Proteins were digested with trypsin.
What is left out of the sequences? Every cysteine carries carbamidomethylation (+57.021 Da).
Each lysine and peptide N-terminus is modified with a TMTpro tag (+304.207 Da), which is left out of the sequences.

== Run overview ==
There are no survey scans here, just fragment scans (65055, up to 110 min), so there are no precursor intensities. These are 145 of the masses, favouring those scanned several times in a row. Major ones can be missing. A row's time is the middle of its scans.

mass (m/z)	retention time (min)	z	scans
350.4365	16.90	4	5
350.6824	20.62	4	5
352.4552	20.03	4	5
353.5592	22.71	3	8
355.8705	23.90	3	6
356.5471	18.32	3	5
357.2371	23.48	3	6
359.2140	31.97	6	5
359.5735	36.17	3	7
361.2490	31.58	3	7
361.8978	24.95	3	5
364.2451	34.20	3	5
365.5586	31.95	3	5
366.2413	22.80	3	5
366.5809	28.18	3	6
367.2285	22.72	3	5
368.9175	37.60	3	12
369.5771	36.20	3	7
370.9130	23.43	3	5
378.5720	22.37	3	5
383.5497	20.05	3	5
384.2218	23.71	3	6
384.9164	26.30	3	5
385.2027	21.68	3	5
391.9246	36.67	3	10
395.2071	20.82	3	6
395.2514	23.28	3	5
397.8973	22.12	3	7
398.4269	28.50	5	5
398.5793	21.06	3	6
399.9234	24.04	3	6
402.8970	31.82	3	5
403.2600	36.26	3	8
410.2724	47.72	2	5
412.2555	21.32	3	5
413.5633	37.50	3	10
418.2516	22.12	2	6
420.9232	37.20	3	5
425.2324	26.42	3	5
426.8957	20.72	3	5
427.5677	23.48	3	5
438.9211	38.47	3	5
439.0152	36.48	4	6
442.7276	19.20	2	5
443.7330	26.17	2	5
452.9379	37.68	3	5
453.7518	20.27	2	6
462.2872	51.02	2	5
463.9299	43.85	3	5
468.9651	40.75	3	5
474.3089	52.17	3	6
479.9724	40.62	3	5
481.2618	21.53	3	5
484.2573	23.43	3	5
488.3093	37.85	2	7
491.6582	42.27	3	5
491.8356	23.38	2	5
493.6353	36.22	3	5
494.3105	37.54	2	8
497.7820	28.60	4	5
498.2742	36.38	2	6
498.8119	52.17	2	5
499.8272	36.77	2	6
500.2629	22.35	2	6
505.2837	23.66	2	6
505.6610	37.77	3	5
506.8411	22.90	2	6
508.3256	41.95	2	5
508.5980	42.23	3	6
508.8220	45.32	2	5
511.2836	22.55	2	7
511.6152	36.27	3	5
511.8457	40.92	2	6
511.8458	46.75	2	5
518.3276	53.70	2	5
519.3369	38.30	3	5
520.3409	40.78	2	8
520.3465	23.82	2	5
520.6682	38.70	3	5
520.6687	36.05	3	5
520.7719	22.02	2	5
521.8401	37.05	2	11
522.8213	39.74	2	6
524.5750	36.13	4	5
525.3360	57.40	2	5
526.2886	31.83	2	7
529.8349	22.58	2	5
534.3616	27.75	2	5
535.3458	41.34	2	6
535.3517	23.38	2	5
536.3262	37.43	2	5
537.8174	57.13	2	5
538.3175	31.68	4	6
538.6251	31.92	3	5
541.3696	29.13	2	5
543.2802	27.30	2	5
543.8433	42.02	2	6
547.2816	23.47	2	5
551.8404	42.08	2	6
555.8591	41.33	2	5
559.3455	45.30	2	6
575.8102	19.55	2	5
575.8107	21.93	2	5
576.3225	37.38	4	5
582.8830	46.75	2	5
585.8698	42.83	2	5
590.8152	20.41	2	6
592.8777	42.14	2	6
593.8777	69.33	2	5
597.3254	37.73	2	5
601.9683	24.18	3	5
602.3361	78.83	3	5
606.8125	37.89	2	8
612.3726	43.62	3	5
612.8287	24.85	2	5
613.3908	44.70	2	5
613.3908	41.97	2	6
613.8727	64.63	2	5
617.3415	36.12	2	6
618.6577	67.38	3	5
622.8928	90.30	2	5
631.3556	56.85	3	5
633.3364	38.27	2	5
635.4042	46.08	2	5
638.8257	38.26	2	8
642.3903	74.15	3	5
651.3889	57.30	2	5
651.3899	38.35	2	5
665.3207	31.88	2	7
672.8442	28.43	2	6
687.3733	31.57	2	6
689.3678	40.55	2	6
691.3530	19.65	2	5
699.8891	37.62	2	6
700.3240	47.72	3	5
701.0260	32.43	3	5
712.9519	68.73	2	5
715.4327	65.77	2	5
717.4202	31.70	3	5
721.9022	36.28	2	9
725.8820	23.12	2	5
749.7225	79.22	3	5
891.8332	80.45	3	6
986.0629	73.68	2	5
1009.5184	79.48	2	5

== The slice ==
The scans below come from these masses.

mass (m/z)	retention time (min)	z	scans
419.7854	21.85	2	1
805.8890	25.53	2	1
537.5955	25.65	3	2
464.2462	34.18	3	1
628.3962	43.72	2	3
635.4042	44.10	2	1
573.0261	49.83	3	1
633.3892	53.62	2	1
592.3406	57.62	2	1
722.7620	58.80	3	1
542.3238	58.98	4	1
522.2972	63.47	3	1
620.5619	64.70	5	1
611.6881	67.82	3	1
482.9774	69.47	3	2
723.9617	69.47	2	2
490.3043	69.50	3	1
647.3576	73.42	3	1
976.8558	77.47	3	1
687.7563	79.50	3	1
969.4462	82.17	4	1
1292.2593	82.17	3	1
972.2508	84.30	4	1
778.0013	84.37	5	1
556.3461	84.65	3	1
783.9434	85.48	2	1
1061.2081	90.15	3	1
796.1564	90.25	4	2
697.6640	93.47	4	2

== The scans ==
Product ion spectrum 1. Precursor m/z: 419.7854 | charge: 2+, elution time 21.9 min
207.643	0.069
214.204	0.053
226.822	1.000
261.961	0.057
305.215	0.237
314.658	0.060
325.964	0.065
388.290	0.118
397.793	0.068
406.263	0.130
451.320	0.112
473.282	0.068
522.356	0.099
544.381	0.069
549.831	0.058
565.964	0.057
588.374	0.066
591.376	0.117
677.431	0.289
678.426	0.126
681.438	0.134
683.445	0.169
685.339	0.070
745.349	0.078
Identified fragments: -
Likeliest peptide: none found

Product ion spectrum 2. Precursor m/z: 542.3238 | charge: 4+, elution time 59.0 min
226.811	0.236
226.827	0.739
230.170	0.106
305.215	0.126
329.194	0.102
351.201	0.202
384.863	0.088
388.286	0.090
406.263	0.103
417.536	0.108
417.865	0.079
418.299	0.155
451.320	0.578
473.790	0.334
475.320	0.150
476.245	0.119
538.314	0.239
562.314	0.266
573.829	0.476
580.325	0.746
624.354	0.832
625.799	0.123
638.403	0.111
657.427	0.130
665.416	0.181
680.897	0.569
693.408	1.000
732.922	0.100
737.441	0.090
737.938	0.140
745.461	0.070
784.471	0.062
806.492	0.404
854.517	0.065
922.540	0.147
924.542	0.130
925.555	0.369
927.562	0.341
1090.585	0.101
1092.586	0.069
Identified fragments: 329.19 is y3 +PGR, 473.79 is y6++ +GQK, 538.31 is y7++ +E, 573.83 is y8++ +A, 624.35 is y9++ +T, 680.90 is y10++ +I, 737.44 is y11++ +I, 406.26 is b1 +T, 580.33 is b3 +SS, 693.41 is b4 +I, 806.49 is b5 +I, 562.31 is b3-H2O, 665.42 is a4, 305.22 is intact tag, 737.94 is y11++ M+1
Likeliest peptide: TSSIIITAEGQKPGR (likely); else TSSILITAEGQKPGR (unlikely)

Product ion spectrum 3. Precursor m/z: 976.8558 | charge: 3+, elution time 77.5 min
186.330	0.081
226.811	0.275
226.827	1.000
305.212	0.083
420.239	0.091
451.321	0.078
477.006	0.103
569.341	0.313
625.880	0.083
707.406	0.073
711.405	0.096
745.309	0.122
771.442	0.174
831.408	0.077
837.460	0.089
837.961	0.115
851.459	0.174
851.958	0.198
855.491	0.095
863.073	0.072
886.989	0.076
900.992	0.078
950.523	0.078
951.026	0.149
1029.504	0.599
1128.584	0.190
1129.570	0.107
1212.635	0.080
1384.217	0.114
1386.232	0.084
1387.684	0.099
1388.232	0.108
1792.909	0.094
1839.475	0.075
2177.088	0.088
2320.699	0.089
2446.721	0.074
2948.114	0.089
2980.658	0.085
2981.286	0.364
Identified fragments: 831.41 is y7, 1029.50 is y9 +PT, 1128.58 is y10 +V, 1387.68 is y12 +CV, 420.24 is b1 +D, 569.34 is b5++, 625.88 is b6++ +L, 707.41 is b7++ +Y, 771.44 is b8++ +Q, 851.46 is b9++ +C, 900.99 is b10++ +V, 950.52 is b11++ +V, 305.21 is intact tag, 851.96 is b9++ M+1, 951.03 is b11++ M+1
Likeliest peptide: DGKIDLYQCVVPTTWNASPR (probable)

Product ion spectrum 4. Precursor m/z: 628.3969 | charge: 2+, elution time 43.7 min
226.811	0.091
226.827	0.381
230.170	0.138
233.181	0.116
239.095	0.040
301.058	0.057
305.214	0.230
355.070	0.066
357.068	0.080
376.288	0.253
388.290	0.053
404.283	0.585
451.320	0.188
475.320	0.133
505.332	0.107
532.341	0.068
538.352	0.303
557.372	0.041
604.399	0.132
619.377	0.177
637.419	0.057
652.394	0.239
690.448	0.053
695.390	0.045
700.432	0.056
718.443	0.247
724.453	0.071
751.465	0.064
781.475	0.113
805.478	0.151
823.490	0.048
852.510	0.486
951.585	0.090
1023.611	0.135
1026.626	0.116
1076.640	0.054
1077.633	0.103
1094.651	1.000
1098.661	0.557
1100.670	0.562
Identified fragments: 451.32 is y1 +K, 538.35 is y2 +S, 637.42 is y3 +V, 724.45 is y4 +S, 781.48 is y5 +G, 852.51 is y6 +A, 404.28 is b1 +V, 475.32 is b2 +A, 532.34 is b3 +G, 619.38 is b4 +S, 718.44 is b5 +V, 805.48 is b6 +S, 700.43 is b5-H2O, 376.29 is a1, 690.45 is a5, 305.21 is intact tag
Likeliest peptide: VAGSVSK (confident)

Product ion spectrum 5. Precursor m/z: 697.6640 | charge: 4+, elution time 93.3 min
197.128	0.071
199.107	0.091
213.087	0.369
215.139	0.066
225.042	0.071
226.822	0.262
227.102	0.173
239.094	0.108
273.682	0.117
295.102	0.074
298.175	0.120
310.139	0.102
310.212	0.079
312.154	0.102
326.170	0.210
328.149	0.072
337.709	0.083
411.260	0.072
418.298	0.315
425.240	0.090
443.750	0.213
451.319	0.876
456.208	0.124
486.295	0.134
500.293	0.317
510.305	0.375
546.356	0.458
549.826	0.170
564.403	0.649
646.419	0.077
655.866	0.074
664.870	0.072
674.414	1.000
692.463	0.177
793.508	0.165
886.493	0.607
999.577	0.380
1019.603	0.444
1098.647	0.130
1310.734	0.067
Identified fragments: 451.32 is y1 +K, 564.40 is y2 +L, 692.46 is y3 +Q, 793.51 is y4 +T, 1019.60 is y6 +PE, 510.31 is y6++, 418.30 is b1 +L, 546.36 is b2 +Q, 674.41 is b3 +Q, 886.49 is b5 +PD, 999.58 is b6 +I, 1098.65 is b7 +V, 1310.73 is b9-H2O, 646.42 is a3, 197.13 is internal TL-H2O, 199.11 is internal PE-CO, 213.09 is internal PD, 215.14 is internal TL, 227.10 is internal PE, 310.14 is internal PET-H2O, 326.17 is internal PDI, 328.15 is internal PET, 425.24 is internal PDIV, 456.21 is internal PETQ
Likeliest peptide: LQQPDIVETLITLPETQLK (confident)

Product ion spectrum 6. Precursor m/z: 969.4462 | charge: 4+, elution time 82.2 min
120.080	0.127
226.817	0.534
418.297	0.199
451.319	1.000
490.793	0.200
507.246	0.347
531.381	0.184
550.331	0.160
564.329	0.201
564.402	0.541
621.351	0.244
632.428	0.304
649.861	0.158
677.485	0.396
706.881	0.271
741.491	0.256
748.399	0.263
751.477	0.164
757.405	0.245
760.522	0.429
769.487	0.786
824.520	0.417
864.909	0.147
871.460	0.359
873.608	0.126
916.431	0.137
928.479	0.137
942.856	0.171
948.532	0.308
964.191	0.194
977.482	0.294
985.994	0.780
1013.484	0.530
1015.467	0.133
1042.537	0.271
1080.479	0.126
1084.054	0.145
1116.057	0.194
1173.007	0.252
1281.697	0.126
Identified fragments: 916.43 is y8, 1013.48 is y9 +P, 507.25 is y9++, 748.40 is b3 +QEW, 864.91 is b11++, 1015.47 is b13++ +WD, 1173.01 is b16++ +EGE, 120.08 is immonium F
Likeliest peptide: QEWQEENTLHEWDEGEFQLEPPLDTEEGR (possible)
Likely interfering peptide: IITHPNFNGNTLDNDIM(+15.99)LIK (3+), giving 451.32 is y1, 531.38 is b2, 564.40 is y2, 632.43 is b3, 677.49 is y3, 769.49 is b4, 824.52 is y4, 1281.70 is y8

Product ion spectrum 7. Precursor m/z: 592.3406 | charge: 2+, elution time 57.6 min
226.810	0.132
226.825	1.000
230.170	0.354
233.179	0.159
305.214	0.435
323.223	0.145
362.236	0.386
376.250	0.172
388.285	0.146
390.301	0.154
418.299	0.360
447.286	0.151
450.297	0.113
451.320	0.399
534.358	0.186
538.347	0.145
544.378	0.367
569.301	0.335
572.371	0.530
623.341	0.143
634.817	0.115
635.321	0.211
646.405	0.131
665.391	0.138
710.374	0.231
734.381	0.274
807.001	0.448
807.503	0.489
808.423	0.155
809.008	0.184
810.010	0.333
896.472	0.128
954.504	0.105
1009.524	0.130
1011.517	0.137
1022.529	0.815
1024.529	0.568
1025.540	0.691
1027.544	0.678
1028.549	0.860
Identified fragments: 808.42 is y7, 376.25 is b1 +A, 623.34 is b3 +GW(+3.99), 710.37 is b4 +S, 896.47 is b6 +VS, 734.38 is y6-NH3, 305.21 is intact tag
Likeliest peptide: AGW(+3.99)SVSIR (possible)

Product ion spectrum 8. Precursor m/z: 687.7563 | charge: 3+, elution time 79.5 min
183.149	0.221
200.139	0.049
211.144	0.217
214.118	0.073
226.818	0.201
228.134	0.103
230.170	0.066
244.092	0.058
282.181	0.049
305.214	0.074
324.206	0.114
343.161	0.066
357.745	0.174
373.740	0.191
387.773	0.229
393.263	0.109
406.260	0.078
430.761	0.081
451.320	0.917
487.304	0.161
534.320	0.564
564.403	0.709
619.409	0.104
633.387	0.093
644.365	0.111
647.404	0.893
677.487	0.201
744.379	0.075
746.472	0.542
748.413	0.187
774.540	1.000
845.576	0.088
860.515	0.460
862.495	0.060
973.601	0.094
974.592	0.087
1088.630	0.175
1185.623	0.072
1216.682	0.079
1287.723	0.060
Identified fragments: 451.32 is y1 +K, 564.40 is y2 +I, 677.49 is y3 +L, 774.54 is y4 +P, 387.77 is y4++, 845.58 is y5 +A, 406.26 is b1 +T, 534.32 is b2 +Q, 647.40 is b3 +I, 746.47 is b4 +V, 860.52 is b5 +N, 973.60 is b6 +L, 1088.63 is b7 +D, 1216.68 is b8 +Q, 1287.72 is b9 +A, 619.41 is a3, 183.15 is internal PL-CO, 200.14 is internal NL-CO, 211.14 is internal PL, 214.12 is internal VN, 228.13 is internal NL, 244.09 is internal DQ, 282.18 is internal APL, 343.16 is internal NLD, 305.21 is intact tag
Likeliest peptide: TQIVNLDQAPLIK (confident)

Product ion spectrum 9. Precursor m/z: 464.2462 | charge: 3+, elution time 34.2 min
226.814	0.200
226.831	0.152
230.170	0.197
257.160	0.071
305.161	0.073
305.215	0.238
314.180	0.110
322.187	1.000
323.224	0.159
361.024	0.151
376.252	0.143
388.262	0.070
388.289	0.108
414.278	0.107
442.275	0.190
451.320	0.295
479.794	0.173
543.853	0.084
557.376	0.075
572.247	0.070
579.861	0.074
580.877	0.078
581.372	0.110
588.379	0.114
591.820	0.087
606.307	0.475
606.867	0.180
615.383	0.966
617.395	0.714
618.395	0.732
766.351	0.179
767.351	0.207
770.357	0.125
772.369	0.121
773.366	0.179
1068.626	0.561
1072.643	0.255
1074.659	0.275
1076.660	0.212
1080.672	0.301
Identified fragments: -
Likeliest peptide: unassigned

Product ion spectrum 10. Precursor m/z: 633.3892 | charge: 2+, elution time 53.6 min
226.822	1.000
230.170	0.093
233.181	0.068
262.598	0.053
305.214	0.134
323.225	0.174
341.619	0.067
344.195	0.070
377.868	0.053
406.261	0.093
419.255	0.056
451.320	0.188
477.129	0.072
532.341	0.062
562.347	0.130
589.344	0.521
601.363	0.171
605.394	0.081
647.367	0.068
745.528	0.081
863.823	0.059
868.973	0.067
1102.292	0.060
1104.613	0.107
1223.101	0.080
Identified fragments: -
Likeliest peptide: unidentified

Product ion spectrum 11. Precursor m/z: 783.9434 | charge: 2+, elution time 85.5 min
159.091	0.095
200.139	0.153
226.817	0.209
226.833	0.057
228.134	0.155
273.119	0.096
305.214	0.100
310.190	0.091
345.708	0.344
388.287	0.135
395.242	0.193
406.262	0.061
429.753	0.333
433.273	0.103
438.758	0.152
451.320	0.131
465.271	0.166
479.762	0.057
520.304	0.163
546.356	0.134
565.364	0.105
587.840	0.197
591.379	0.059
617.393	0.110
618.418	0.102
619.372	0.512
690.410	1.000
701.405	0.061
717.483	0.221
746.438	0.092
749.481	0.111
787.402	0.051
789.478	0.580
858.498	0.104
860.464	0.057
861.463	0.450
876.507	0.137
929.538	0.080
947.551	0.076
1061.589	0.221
Identified fragments: 406.26 is b1 +T, 520.30 is b2 +N, 619.37 is b3 +V, 690.41 is b4 +A, 789.48 is b5 +V, 876.51 is b6 +S, 947.55 is b7 +A, 1061.59 is b8 +N, 858.50 is b6-H2O, 929.54 is b7-H2O, 591.38 is a3, 200.14 is internal NL-CO, 228.13 is internal NL, 273.12 is internal SAN, 305.21 is intact tag
Likeliest peptide: TNVAVSANLNLF (confident)

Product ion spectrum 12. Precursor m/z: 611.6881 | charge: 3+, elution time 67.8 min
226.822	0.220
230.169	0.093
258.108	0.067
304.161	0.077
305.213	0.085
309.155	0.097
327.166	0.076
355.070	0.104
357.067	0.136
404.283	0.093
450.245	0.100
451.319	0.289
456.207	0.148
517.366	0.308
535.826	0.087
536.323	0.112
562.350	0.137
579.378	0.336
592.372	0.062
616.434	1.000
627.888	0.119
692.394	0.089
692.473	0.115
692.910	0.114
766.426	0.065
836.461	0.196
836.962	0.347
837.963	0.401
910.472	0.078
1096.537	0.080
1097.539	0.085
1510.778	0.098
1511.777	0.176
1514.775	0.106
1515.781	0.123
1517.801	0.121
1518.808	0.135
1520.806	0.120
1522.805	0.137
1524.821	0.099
Identified fragments: 450.25 is y3 +FQR, 910.47 is y7, 304.16 is y7+++, 1096.54 is y9 +GE, 535.83 is b4++, 592.37 is b5++ +L, 627.89 is b6++ +A, 305.21 is intact tag, 536.32 is b4++ M+1, 1097.54 is y9 M+1
Likeliest peptide: KGEFLAEFQR (probable)

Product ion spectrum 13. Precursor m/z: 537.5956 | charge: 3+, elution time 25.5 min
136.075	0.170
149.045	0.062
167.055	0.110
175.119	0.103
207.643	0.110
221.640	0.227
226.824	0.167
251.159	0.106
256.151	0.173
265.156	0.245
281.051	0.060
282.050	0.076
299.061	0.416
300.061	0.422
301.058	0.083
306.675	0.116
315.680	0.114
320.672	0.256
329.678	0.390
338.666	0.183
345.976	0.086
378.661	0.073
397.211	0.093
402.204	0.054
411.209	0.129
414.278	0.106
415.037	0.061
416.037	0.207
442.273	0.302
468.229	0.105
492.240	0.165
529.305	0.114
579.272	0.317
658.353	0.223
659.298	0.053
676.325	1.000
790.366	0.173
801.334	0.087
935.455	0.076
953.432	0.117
Identified fragments: 175.12 is y1 +R, 492.24 is y4 +STE, 579.27 is y5 +S, 676.33 is y6 +P, 338.67 is y6++, 790.37 is y7 +N, 953.43 is y8 +Y, 442.27 is b1 +H, 221.64 is b1++, 529.31 is b2 +S, 265.16 is b2++, 658.35 is b3 +E, 329.68 is b3++, 411.21 is b4++ +Y, 935.46 is b5 +N, 468.23 is b5++, 659.30 is y6-NH3, 256.15 is b2-H2O++, 320.67 is b3-H2O++, 402.20 is b4-H2O++, 414.28 is a1, 136.08 is immonium Y
Likeliest peptide: HSEYNPSSTER (confident)

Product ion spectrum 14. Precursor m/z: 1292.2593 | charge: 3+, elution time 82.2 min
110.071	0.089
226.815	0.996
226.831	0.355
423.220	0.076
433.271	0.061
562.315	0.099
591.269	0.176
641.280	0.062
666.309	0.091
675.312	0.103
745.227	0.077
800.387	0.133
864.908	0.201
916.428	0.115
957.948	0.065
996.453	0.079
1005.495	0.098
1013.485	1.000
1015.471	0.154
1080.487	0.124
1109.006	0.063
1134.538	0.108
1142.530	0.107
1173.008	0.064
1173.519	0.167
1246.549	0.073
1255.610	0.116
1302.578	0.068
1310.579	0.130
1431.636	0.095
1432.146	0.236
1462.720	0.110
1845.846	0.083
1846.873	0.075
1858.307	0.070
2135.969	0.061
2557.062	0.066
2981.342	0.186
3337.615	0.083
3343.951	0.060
Identified fragments: 591.27 is y5, 916.43 is y8 +PLD, 1013.49 is y9 +P, 1142.53 is y10 +E, 1255.61 is y11 +L, 1845.85 is y16, 433.27 is b1 +Q, 562.32 is b2 +E, 1005.50 is b5 +WQE, 1134.54 is b6 +E, 1462.72 is b9 +NTL, 800.39 is b10++ +H, 864.91 is b11++ +E, 957.95 is b12++ +W, 1015.47 is b13++ +D, 1173.01 is b16++ +EGE, 1246.55 is b17++ +F, 1310.58 is b18++ +Q, 1431.64 is b20++ +LE, 996.45 is y9-NH3, 423.22 is internal PPLD, 110.07 is immonium H, 1173.52 is b16++ M+1, 1432.15 is b20++ M+1
Likeliest peptide: QEWQEENTLHEWDEGEFQLEPPLDTEEGR (confident)

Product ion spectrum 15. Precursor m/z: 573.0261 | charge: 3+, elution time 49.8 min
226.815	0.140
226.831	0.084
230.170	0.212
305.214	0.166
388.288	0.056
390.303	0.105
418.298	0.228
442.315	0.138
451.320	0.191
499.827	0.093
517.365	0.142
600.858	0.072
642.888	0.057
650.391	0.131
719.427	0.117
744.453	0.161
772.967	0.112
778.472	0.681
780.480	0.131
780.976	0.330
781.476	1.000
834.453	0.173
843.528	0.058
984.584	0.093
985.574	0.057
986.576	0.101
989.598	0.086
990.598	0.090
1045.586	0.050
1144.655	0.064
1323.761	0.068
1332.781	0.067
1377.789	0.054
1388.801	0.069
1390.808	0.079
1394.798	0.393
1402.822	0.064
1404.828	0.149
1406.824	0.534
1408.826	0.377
Identified fragments: 451.32 is y1 +K, 442.32 is y2++ +K, 499.83 is y3++ +D, 600.86 is y5++ +SD, 650.39 is y6++ +V, 418.30 is b1 +L, 517.37 is b2 +V, 719.43 is b4 +SD, 834.45 is b5 +D, 390.30 is a1, 305.21 is intact tag
Likeliest peptide: LVSDDKK (confident)

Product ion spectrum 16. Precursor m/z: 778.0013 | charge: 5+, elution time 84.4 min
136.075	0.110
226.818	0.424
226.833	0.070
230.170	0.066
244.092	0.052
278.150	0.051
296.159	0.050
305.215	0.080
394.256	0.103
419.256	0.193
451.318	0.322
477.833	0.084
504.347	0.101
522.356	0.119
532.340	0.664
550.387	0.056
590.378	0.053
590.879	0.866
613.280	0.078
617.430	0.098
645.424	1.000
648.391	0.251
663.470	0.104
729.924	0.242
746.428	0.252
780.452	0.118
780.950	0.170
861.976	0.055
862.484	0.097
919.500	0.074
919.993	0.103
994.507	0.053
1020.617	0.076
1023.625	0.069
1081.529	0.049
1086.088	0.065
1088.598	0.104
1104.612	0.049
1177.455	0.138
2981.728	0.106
Identified fragments: 451.32 is y1 +K, 522.36 is y2 +A, 477.83 is y3++ +K, 590.88 is y5++ +PE, 394.26 is y5+++, 648.39 is y6++ +D, 729.92 is y7++ +Y, 780.45 is y8++ +T, 861.98 is y9++ +Y, 919.50 is y10++ +D, 419.26 is b1 +N, 532.34 is b2 +L, 645.42 is b3 +I, 504.35 is a2, 617.43 is a3, 244.09 is internal QD, 278.15 is internal PPT-H2O, 296.16 is internal PPT, 613.28 is internal PPTMW, 136.08 is immonium Y, 305.22 is intact tag, 780.95 is y8++ M+1, 862.48 is y9++ M+1, 919.99 is y10++ M+1
Likeliest peptide: NLIPPTMWGYNDDVQDYTYDPEKAK (confident)

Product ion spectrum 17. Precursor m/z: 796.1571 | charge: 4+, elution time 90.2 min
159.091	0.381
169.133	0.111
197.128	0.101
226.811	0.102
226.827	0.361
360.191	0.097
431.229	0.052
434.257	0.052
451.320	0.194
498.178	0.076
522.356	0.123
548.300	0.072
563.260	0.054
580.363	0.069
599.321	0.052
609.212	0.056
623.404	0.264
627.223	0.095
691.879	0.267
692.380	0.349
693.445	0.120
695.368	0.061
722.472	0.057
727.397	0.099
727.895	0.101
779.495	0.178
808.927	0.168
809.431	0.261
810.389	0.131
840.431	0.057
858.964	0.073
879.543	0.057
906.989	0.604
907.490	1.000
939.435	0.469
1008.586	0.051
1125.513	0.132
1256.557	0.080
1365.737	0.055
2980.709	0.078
Identified fragments: 691.88 is y13++, 727.40 is y14++ +A, 808.93 is y15++ +Y, 906.99 is y17++ +PV, 434.26 is b1 +E, 548.30 is b2 +N, 695.37 is b3 +F, 810.39 is b4 +D, 939.44 is b5 +E, 1125.51 is b6 +W, 1256.56 is b7 +M, 840.43 is y8-NH3, 599.32 is y11-NH3++, 1365.74 is y13-NH3, 360.19 is internal PVY, 431.23 is internal PVYA, 159.09 is immonium W, 692.38 is y13++ M+1, 727.90 is y14++ M+1, 809.43 is y15++ M+1, 907.49 is y17++ M+1
Likeliest peptide: ENFDEWMIPVYAPAPFIPVRGEGSR (probable)

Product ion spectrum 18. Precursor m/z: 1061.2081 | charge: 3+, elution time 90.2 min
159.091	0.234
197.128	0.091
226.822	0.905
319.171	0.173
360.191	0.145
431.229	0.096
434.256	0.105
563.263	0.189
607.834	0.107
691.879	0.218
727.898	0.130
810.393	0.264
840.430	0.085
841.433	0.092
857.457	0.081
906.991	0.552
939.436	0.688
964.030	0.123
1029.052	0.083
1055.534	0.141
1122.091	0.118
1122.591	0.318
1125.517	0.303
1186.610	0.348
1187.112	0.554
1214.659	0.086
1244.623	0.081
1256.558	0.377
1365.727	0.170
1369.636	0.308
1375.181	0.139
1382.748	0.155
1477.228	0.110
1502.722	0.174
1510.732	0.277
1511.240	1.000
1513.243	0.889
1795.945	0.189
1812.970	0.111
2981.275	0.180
The same neutral mass as scan 17, in a different charge state and at about the same time. Recurring here: that scan's b1, b4, b5, b6, b7, y13++ and y17++.
Identified fragments: 319.17 is y3 +GSR, 857.46 is y8, 1214.66 is y11 +PFI, 607.83 is y11++, 1382.75 is y13 +PA, 691.88 is y13++, 1812.97 is y17, 906.99 is y17++, 1029.05 is y19++ +MI, 1122.09 is y20++ +W, 1186.61 is y21++ +E, 434.26 is b1 +E, 810.39 is b4 +NFD, 939.44 is b5 +E, 1125.52 is b6 +W, 1256.56 is b7 +M, 1369.64 is b8 +I, 840.43 is y8-NH3, 1365.73 is y13-NH3, 1795.95 is y17-NH3, 1055.53 is p-NH3+++, 197.13 is internal PV, 360.19 is internal PVY, 431.23 is internal PVYA, 159.09 is immonium W, 1187.11 is y21++ M+1
Likeliest peptide: ENFDEWMIPVYAPAPFIPVRGEGSR (probable)

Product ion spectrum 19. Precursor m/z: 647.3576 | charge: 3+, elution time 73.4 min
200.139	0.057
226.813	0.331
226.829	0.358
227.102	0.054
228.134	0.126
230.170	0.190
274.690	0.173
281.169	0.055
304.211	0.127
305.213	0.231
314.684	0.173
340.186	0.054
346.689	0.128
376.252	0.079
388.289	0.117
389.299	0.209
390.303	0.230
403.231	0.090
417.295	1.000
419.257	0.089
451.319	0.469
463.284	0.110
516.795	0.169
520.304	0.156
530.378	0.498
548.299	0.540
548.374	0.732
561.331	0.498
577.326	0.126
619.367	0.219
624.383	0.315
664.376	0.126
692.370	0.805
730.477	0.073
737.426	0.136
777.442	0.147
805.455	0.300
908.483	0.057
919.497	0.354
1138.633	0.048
Identified fragments: 451.32 is y1 +K, 548.37 is y2 +P, 274.69 is y2++, 777.44 is y4 +DN, 908.48 is y5 +M, 376.25 is b1 +A, 561.33 is b3 +QG, 692.37 is b4 +M, 805.46 is b5 +I, 919.50 is b6 +N, 664.38 is a4, 305.21 is intact tag
Likeliest peptide: AQGMINLMDNPK (confident)

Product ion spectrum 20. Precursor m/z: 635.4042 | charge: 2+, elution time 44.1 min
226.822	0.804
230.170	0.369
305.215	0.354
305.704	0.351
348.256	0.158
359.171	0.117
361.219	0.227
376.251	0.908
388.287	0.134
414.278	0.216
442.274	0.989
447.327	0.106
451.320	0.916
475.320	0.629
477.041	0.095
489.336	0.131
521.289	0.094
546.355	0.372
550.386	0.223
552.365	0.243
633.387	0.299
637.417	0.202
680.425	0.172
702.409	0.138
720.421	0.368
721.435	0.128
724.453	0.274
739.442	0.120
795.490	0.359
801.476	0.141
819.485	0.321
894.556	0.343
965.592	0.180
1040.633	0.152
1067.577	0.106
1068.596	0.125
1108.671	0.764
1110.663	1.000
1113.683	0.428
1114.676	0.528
Identified fragments: 451.32 is y1 +K, 550.39 is y2 +V, 637.42 is y3 +S, 724.45 is y4 +S, 795.49 is y5 +A, 894.56 is y6 +V, 376.25 is b1 +A, 475.32 is b2 +V, 546.36 is b3 +A, 633.39 is b4 +S, 720.42 is b5 +S, 819.49 is b6 +V, 702.41 is b5-H2O, 801.48 is b6-H2O, 348.26 is a1, 447.33 is a2, 305.22 is intact tag
Likeliest peptide: AVASSVK (confident)

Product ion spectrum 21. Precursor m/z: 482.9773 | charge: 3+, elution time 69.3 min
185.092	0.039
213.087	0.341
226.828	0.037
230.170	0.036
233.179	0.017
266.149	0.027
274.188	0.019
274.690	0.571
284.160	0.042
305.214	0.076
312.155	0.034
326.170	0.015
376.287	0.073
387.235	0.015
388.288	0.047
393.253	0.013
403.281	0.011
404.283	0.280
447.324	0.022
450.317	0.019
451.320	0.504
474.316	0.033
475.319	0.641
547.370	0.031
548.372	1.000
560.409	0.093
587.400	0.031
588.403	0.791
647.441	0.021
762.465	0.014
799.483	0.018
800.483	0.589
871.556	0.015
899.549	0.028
Identified fragments: 451.32 is y1 +K, 548.37 is y2 +P, 274.69 is y2++, 647.44 is y3 +V, 762.47 is y4 +D, 404.28 is b1 +V, 475.32 is b2 +A, 588.40 is b3 +L, 800.48 is b5 +PD, 899.55 is b6 +V, 376.29 is a1, 447.32 is a2, 560.41 is a3, 871.56 is a6, 185.09 is internal PD-CO, 213.09 is internal PD, 312.16 is internal PDV, 326.17 is internal LPD, 305.21 is intact tag
Likeliest peptide: VALPDVPK (confident)

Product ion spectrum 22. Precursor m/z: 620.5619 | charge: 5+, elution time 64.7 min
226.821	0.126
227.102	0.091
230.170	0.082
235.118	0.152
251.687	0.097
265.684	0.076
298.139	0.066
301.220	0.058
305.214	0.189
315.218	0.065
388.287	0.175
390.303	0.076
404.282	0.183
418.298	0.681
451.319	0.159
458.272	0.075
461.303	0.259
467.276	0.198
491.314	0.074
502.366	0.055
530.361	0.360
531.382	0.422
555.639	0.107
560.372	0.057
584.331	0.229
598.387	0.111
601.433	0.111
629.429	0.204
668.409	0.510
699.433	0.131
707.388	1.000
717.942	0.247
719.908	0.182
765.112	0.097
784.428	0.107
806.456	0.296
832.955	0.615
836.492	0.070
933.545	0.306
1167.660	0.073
Identified fragments: 451.32 is y1 +K, 598.39 is y2 +F, 699.43 is y3 +T, 836.49 is y4 +H, 933.55 is y5 +P, 467.28 is y5++, 1167.66 is y7 +PH, 584.33 is y7++, 719.91 is y10++ +ASL, 784.43 is y11++ +E, 832.96 is y12++ +P, 555.64 is y12+++, 765.11 is y15+++ +PKV, 404.28 is b1 +V, 491.31 is b2 +S, 707.39 is b4 +TD, 806.46 is b5 +V, 668.41 is b7++ +PK, 717.94 is b8++ +V, 458.27 is y5-H2O++, 227.10 is internal PE, 235.12 is internal PH, 298.14 is internal PEA, 502.37 is internal PK-CO, 530.36 is internal PK, 629.43 is internal VPK, 305.21 is intact tag
Likeliest peptide: VSTDVPKVPEASLPHPHTFK (confident)

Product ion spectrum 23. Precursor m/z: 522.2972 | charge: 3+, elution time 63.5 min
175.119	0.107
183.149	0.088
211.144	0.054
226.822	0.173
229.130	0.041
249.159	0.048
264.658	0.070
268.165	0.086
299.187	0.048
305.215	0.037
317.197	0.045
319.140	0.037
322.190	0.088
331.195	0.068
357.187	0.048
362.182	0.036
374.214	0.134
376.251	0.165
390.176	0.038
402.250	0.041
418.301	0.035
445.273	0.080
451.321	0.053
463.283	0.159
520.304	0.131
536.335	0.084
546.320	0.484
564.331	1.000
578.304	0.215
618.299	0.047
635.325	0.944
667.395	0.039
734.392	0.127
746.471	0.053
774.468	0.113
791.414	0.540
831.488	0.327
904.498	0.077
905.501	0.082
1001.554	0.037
Identified fragments: 175.12 is y1 +R, 317.20 is y3 +AA, 374.21 is y4 +G, 578.30 is y6 +GF, 635.33 is y7 +G, 734.39 is y8 +V, 791.41 is y9 +G, 904.50 is y10 +L, 1001.55 is y11 +P, 376.25 is b1 +A, 463.28 is b2 +S, 564.33 is b3 +T, 774.47 is b5 +PL, 831.49 is b6 +G, 229.13 is y2-NH3, 357.19 is y4-NH3, 618.30 is y7-NH3, 445.27 is b2-H2O, 546.32 is b3-H2O, 536.34 is a3, 746.47 is a5, 183.15 is internal PL-CO, 211.14 is internal PL, 268.17 is internal PLG, 319.14 is internal GGFG, 305.22 is intact tag, 905.50 is y10 M+1
Likeliest peptide: ASTPLGVGGFGAAR (confident)

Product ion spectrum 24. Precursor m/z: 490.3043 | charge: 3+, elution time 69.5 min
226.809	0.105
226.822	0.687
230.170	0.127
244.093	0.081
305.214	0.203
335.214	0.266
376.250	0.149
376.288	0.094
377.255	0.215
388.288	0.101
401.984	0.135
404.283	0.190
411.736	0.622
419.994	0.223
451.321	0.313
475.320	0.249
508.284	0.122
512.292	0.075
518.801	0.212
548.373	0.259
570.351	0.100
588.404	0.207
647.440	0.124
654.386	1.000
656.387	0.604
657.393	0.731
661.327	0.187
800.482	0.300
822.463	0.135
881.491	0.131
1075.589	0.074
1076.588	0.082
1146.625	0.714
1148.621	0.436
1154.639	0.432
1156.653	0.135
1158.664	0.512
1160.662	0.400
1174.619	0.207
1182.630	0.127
Against scan 21, the neutral mass is about 21.98 Da heavier. The peaks in common include scan 21's b1, b2, b3, y1, y2 and y3. Moved by the same mass: scan 21's b5 to 822.46.
Identified fragments: 451.32 is y1 +K, 548.37 is y2 +P, 647.44 is y3 +V, 404.28 is b1 +V, 475.32 is b2 +A, 588.40 is b3 +L, 822.46 is b5 +PD(+21.98), 376.29 is a1, 305.21 is intact tag
Likeliest peptide: VALPDVPK and a sodium ion in place of a proton (+21.982 Da), position not fixed by the fragments (probable)

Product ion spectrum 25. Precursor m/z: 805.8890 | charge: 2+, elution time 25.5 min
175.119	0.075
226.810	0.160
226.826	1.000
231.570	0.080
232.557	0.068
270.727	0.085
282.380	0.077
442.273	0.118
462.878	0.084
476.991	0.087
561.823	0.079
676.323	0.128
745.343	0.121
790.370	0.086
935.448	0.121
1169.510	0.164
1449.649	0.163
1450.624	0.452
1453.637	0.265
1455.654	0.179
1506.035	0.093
Same neutral mass as scan 13, at another charge and at about the same time. The peaks in common include scan 13's b1, b5, y1, y6 and y7.
Identified fragments: 175.12 is y1 +R, 676.32 is y6, 790.37 is y7 +N, 1169.51 is y10 +SEY, 442.27 is b1 +H, 935.45 is b5
Likeliest peptide: HSEYNPSSTER (probable)

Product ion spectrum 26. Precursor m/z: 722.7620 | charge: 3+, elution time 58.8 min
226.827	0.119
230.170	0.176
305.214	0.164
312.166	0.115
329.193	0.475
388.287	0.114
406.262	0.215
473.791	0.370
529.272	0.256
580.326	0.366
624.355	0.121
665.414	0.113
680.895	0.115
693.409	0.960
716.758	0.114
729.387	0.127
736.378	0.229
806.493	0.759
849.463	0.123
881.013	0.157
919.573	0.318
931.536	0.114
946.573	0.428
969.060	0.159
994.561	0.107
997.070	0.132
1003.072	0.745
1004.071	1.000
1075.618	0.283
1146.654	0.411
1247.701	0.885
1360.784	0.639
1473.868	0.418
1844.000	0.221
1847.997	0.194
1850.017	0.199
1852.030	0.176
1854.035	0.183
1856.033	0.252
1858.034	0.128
Identified fragments: 329.19 is y3 +PGR, 946.57 is y6 +GQK, 473.79 is y6++, 1075.62 is y7 +E, 1146.65 is y8 +A, 1247.70 is y9 +T, 624.36 is y9++, 1360.78 is y10 +I, 680.90 is y10++, 1473.87 is y11 +I, 881.01 is y14++ +SSI, 406.26 is b1 +T, 580.33 is b3 +SS, 693.41 is b4 +I, 806.49 is b5 +I, 919.57 is b6 +I, 312.17 is y3-NH3, 665.41 is a4, 716.76 is p-H2O+++, 305.21 is intact tag
Likeliest peptide: TSSIIITAEGQKPGR (likely); else TSSILITAEGQKPGR (unlikely)

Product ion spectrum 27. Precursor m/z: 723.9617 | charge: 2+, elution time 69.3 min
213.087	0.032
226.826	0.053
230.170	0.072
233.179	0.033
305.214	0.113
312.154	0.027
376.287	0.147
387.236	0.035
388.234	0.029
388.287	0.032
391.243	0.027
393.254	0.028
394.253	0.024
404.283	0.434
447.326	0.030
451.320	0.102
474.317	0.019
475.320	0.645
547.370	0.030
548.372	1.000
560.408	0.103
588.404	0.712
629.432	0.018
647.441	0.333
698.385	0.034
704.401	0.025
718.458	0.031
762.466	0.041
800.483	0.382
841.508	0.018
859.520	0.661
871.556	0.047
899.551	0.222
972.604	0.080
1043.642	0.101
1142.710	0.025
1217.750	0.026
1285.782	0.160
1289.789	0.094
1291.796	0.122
The same neutral mass as scan 21, in a different charge state and at about the same time. Shared peaks include that scan's b2, b3, b5, b6, y1, y2, y3 and y4.
Identified fragments: 451.32 is y1 +K, 548.37 is y2 +P, 647.44 is y3 +V, 762.47 is y4 +D, 859.52 is y5 +P, 972.60 is y6 +L, 1043.64 is y7 +A, 404.28 is b1 +V, 475.32 is b2 +A, 588.40 is b3 +L, 800.48 is b5 +PD, 899.55 is b6 +V, 629.43 is y3-H2O, 841.51 is y5-H2O, 376.29 is a1, 447.33 is a2, 560.41 is a3, 871.56 is a6, 213.09 is internal PD, 312.15 is internal PDV, 305.21 is intact tag
Likeliest peptide: VALPDVPK (confident)

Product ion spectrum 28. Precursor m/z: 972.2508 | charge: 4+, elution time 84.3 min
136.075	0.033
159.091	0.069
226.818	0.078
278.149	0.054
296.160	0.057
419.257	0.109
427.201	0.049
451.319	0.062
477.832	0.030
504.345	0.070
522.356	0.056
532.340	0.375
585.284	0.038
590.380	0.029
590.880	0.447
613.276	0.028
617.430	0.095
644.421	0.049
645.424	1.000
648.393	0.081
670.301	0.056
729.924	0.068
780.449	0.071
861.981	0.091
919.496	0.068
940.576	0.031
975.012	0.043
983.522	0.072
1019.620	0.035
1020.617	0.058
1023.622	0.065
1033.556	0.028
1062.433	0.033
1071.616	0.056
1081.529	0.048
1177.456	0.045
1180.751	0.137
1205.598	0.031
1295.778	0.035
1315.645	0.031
Same neutral mass as scan 16, at another charge and at about the same time. The peaks in common include scan 16's y2, y3++, y5++, y6++, y7++, y8++, y9++ and y10++.
Identified fragments: 451.32 is y1 +K, 522.36 is y2 +A, 477.83 is y3++ +K, 1180.75 is y5 +PE, 590.88 is y5++, 1295.78 is y6 +D, 648.39 is y6++, 729.92 is y7++ +Y, 780.45 is y8++ +T, 861.98 is y9++ +Y, 919.50 is y10++ +D, 983.52 is y11++ +Q, 419.26 is b1 +N, 532.34 is b2 +L, 645.42 is b3 +I, 940.58 is b6 +PPT, 1071.62 is b7 +M, 975.01 is y11-NH3++, 504.35 is a2, 617.43 is a3, 278.15 is internal PPT-H2O, 296.16 is internal PPT, 427.20 is internal PPTM, 613.28 is internal PPTMW, 670.30 is internal PPTMWG, 136.08 is immonium Y, 159.09 is immonium W
Likeliest peptide: NLIPPTMWGYNDDVQDYTYDPEKAK (confident)

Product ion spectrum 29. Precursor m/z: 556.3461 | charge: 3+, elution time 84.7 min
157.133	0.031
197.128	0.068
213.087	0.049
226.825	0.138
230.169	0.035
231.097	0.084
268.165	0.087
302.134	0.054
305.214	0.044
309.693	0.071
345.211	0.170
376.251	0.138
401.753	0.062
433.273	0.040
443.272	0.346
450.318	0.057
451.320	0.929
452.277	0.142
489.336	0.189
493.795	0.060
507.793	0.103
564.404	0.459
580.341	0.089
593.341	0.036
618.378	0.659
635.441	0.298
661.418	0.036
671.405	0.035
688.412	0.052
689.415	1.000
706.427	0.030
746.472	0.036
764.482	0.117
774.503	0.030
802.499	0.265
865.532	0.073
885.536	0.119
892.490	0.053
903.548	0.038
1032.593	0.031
Identified fragments: 451.32 is y1 +K, 564.40 is y2 +I, 635.44 is y3 +A, 764.48 is y4 +E, 865.53 is y5 +T, 433.27 is y5++, 376.25 is b1 +A, 489.34 is b2 +I, 618.38 is b3 +E, 689.42 is b4 +A, 802.50 is b5 +L, 903.55 is b6 +T, 1032.59 is b7 +E, 746.47 is y4-H2O, 671.41 is b4-H2O, 885.54 is b6-H2O, 661.42 is a4, 774.50 is a5, 213.09 is internal TE-H2O, 231.10 is internal TE, 302.13 is internal TEA, 305.21 is intact tag
Likeliest peptide: AIEALTEAIK (confident)

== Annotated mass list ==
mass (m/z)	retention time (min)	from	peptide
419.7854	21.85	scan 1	unlabelled
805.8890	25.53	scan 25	HSEYNPSSTER
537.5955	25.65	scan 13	HSEYNPSSTER
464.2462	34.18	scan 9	unlabelled
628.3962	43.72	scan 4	VAGSVSK
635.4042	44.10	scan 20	AVASSVK
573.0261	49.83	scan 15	LVSDDKK
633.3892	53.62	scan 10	unlabelled
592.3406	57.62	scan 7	AGW(+3.99)SVSIR (only a guess)
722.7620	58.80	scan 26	TSSIIITAEGQKPGR (I or L uncertain)
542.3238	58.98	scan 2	TSSIIITAEGQKPGR (I or L uncertain)
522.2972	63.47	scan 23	ASTPLGVGGFGAAR
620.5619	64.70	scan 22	VSTDVPKVPEASLPHPHTFK
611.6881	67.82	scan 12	KGEFLAEFQR
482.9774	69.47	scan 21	VALPDVPK
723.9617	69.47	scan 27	VALPDVPK
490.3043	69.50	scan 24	VALPDVPK and a sodium ion in place of a proton (+21.982 Da), position not fixed by the fragments
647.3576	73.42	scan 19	AQGMINLMDNPK
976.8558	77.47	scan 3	DGKIDLYQCVVPTTWNASPR
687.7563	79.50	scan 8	TQIVNLDQAPLIK
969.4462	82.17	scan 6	QEWQEENTLHEWDEGEFQLEPPLDTEEGR (uncertain)
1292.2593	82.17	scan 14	QEWQEENTLHEWDEGEFQLEPPLDTEEGR
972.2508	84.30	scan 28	NLIPPTMWGYNDDVQDYTYDPEKAK
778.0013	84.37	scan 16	NLIPPTMWGYNDDVQDYTYDPEKAK
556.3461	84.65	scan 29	AIEALTEAIK
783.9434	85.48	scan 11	TNVAVSANLNLF
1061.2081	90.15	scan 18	ENFDEWMIPVYAPAPFIPVRGEGSR
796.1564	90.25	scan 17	ENFDEWMIPVYAPAPFIPVRGEGSR
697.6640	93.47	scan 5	LQQPDIVETLITLPETQLK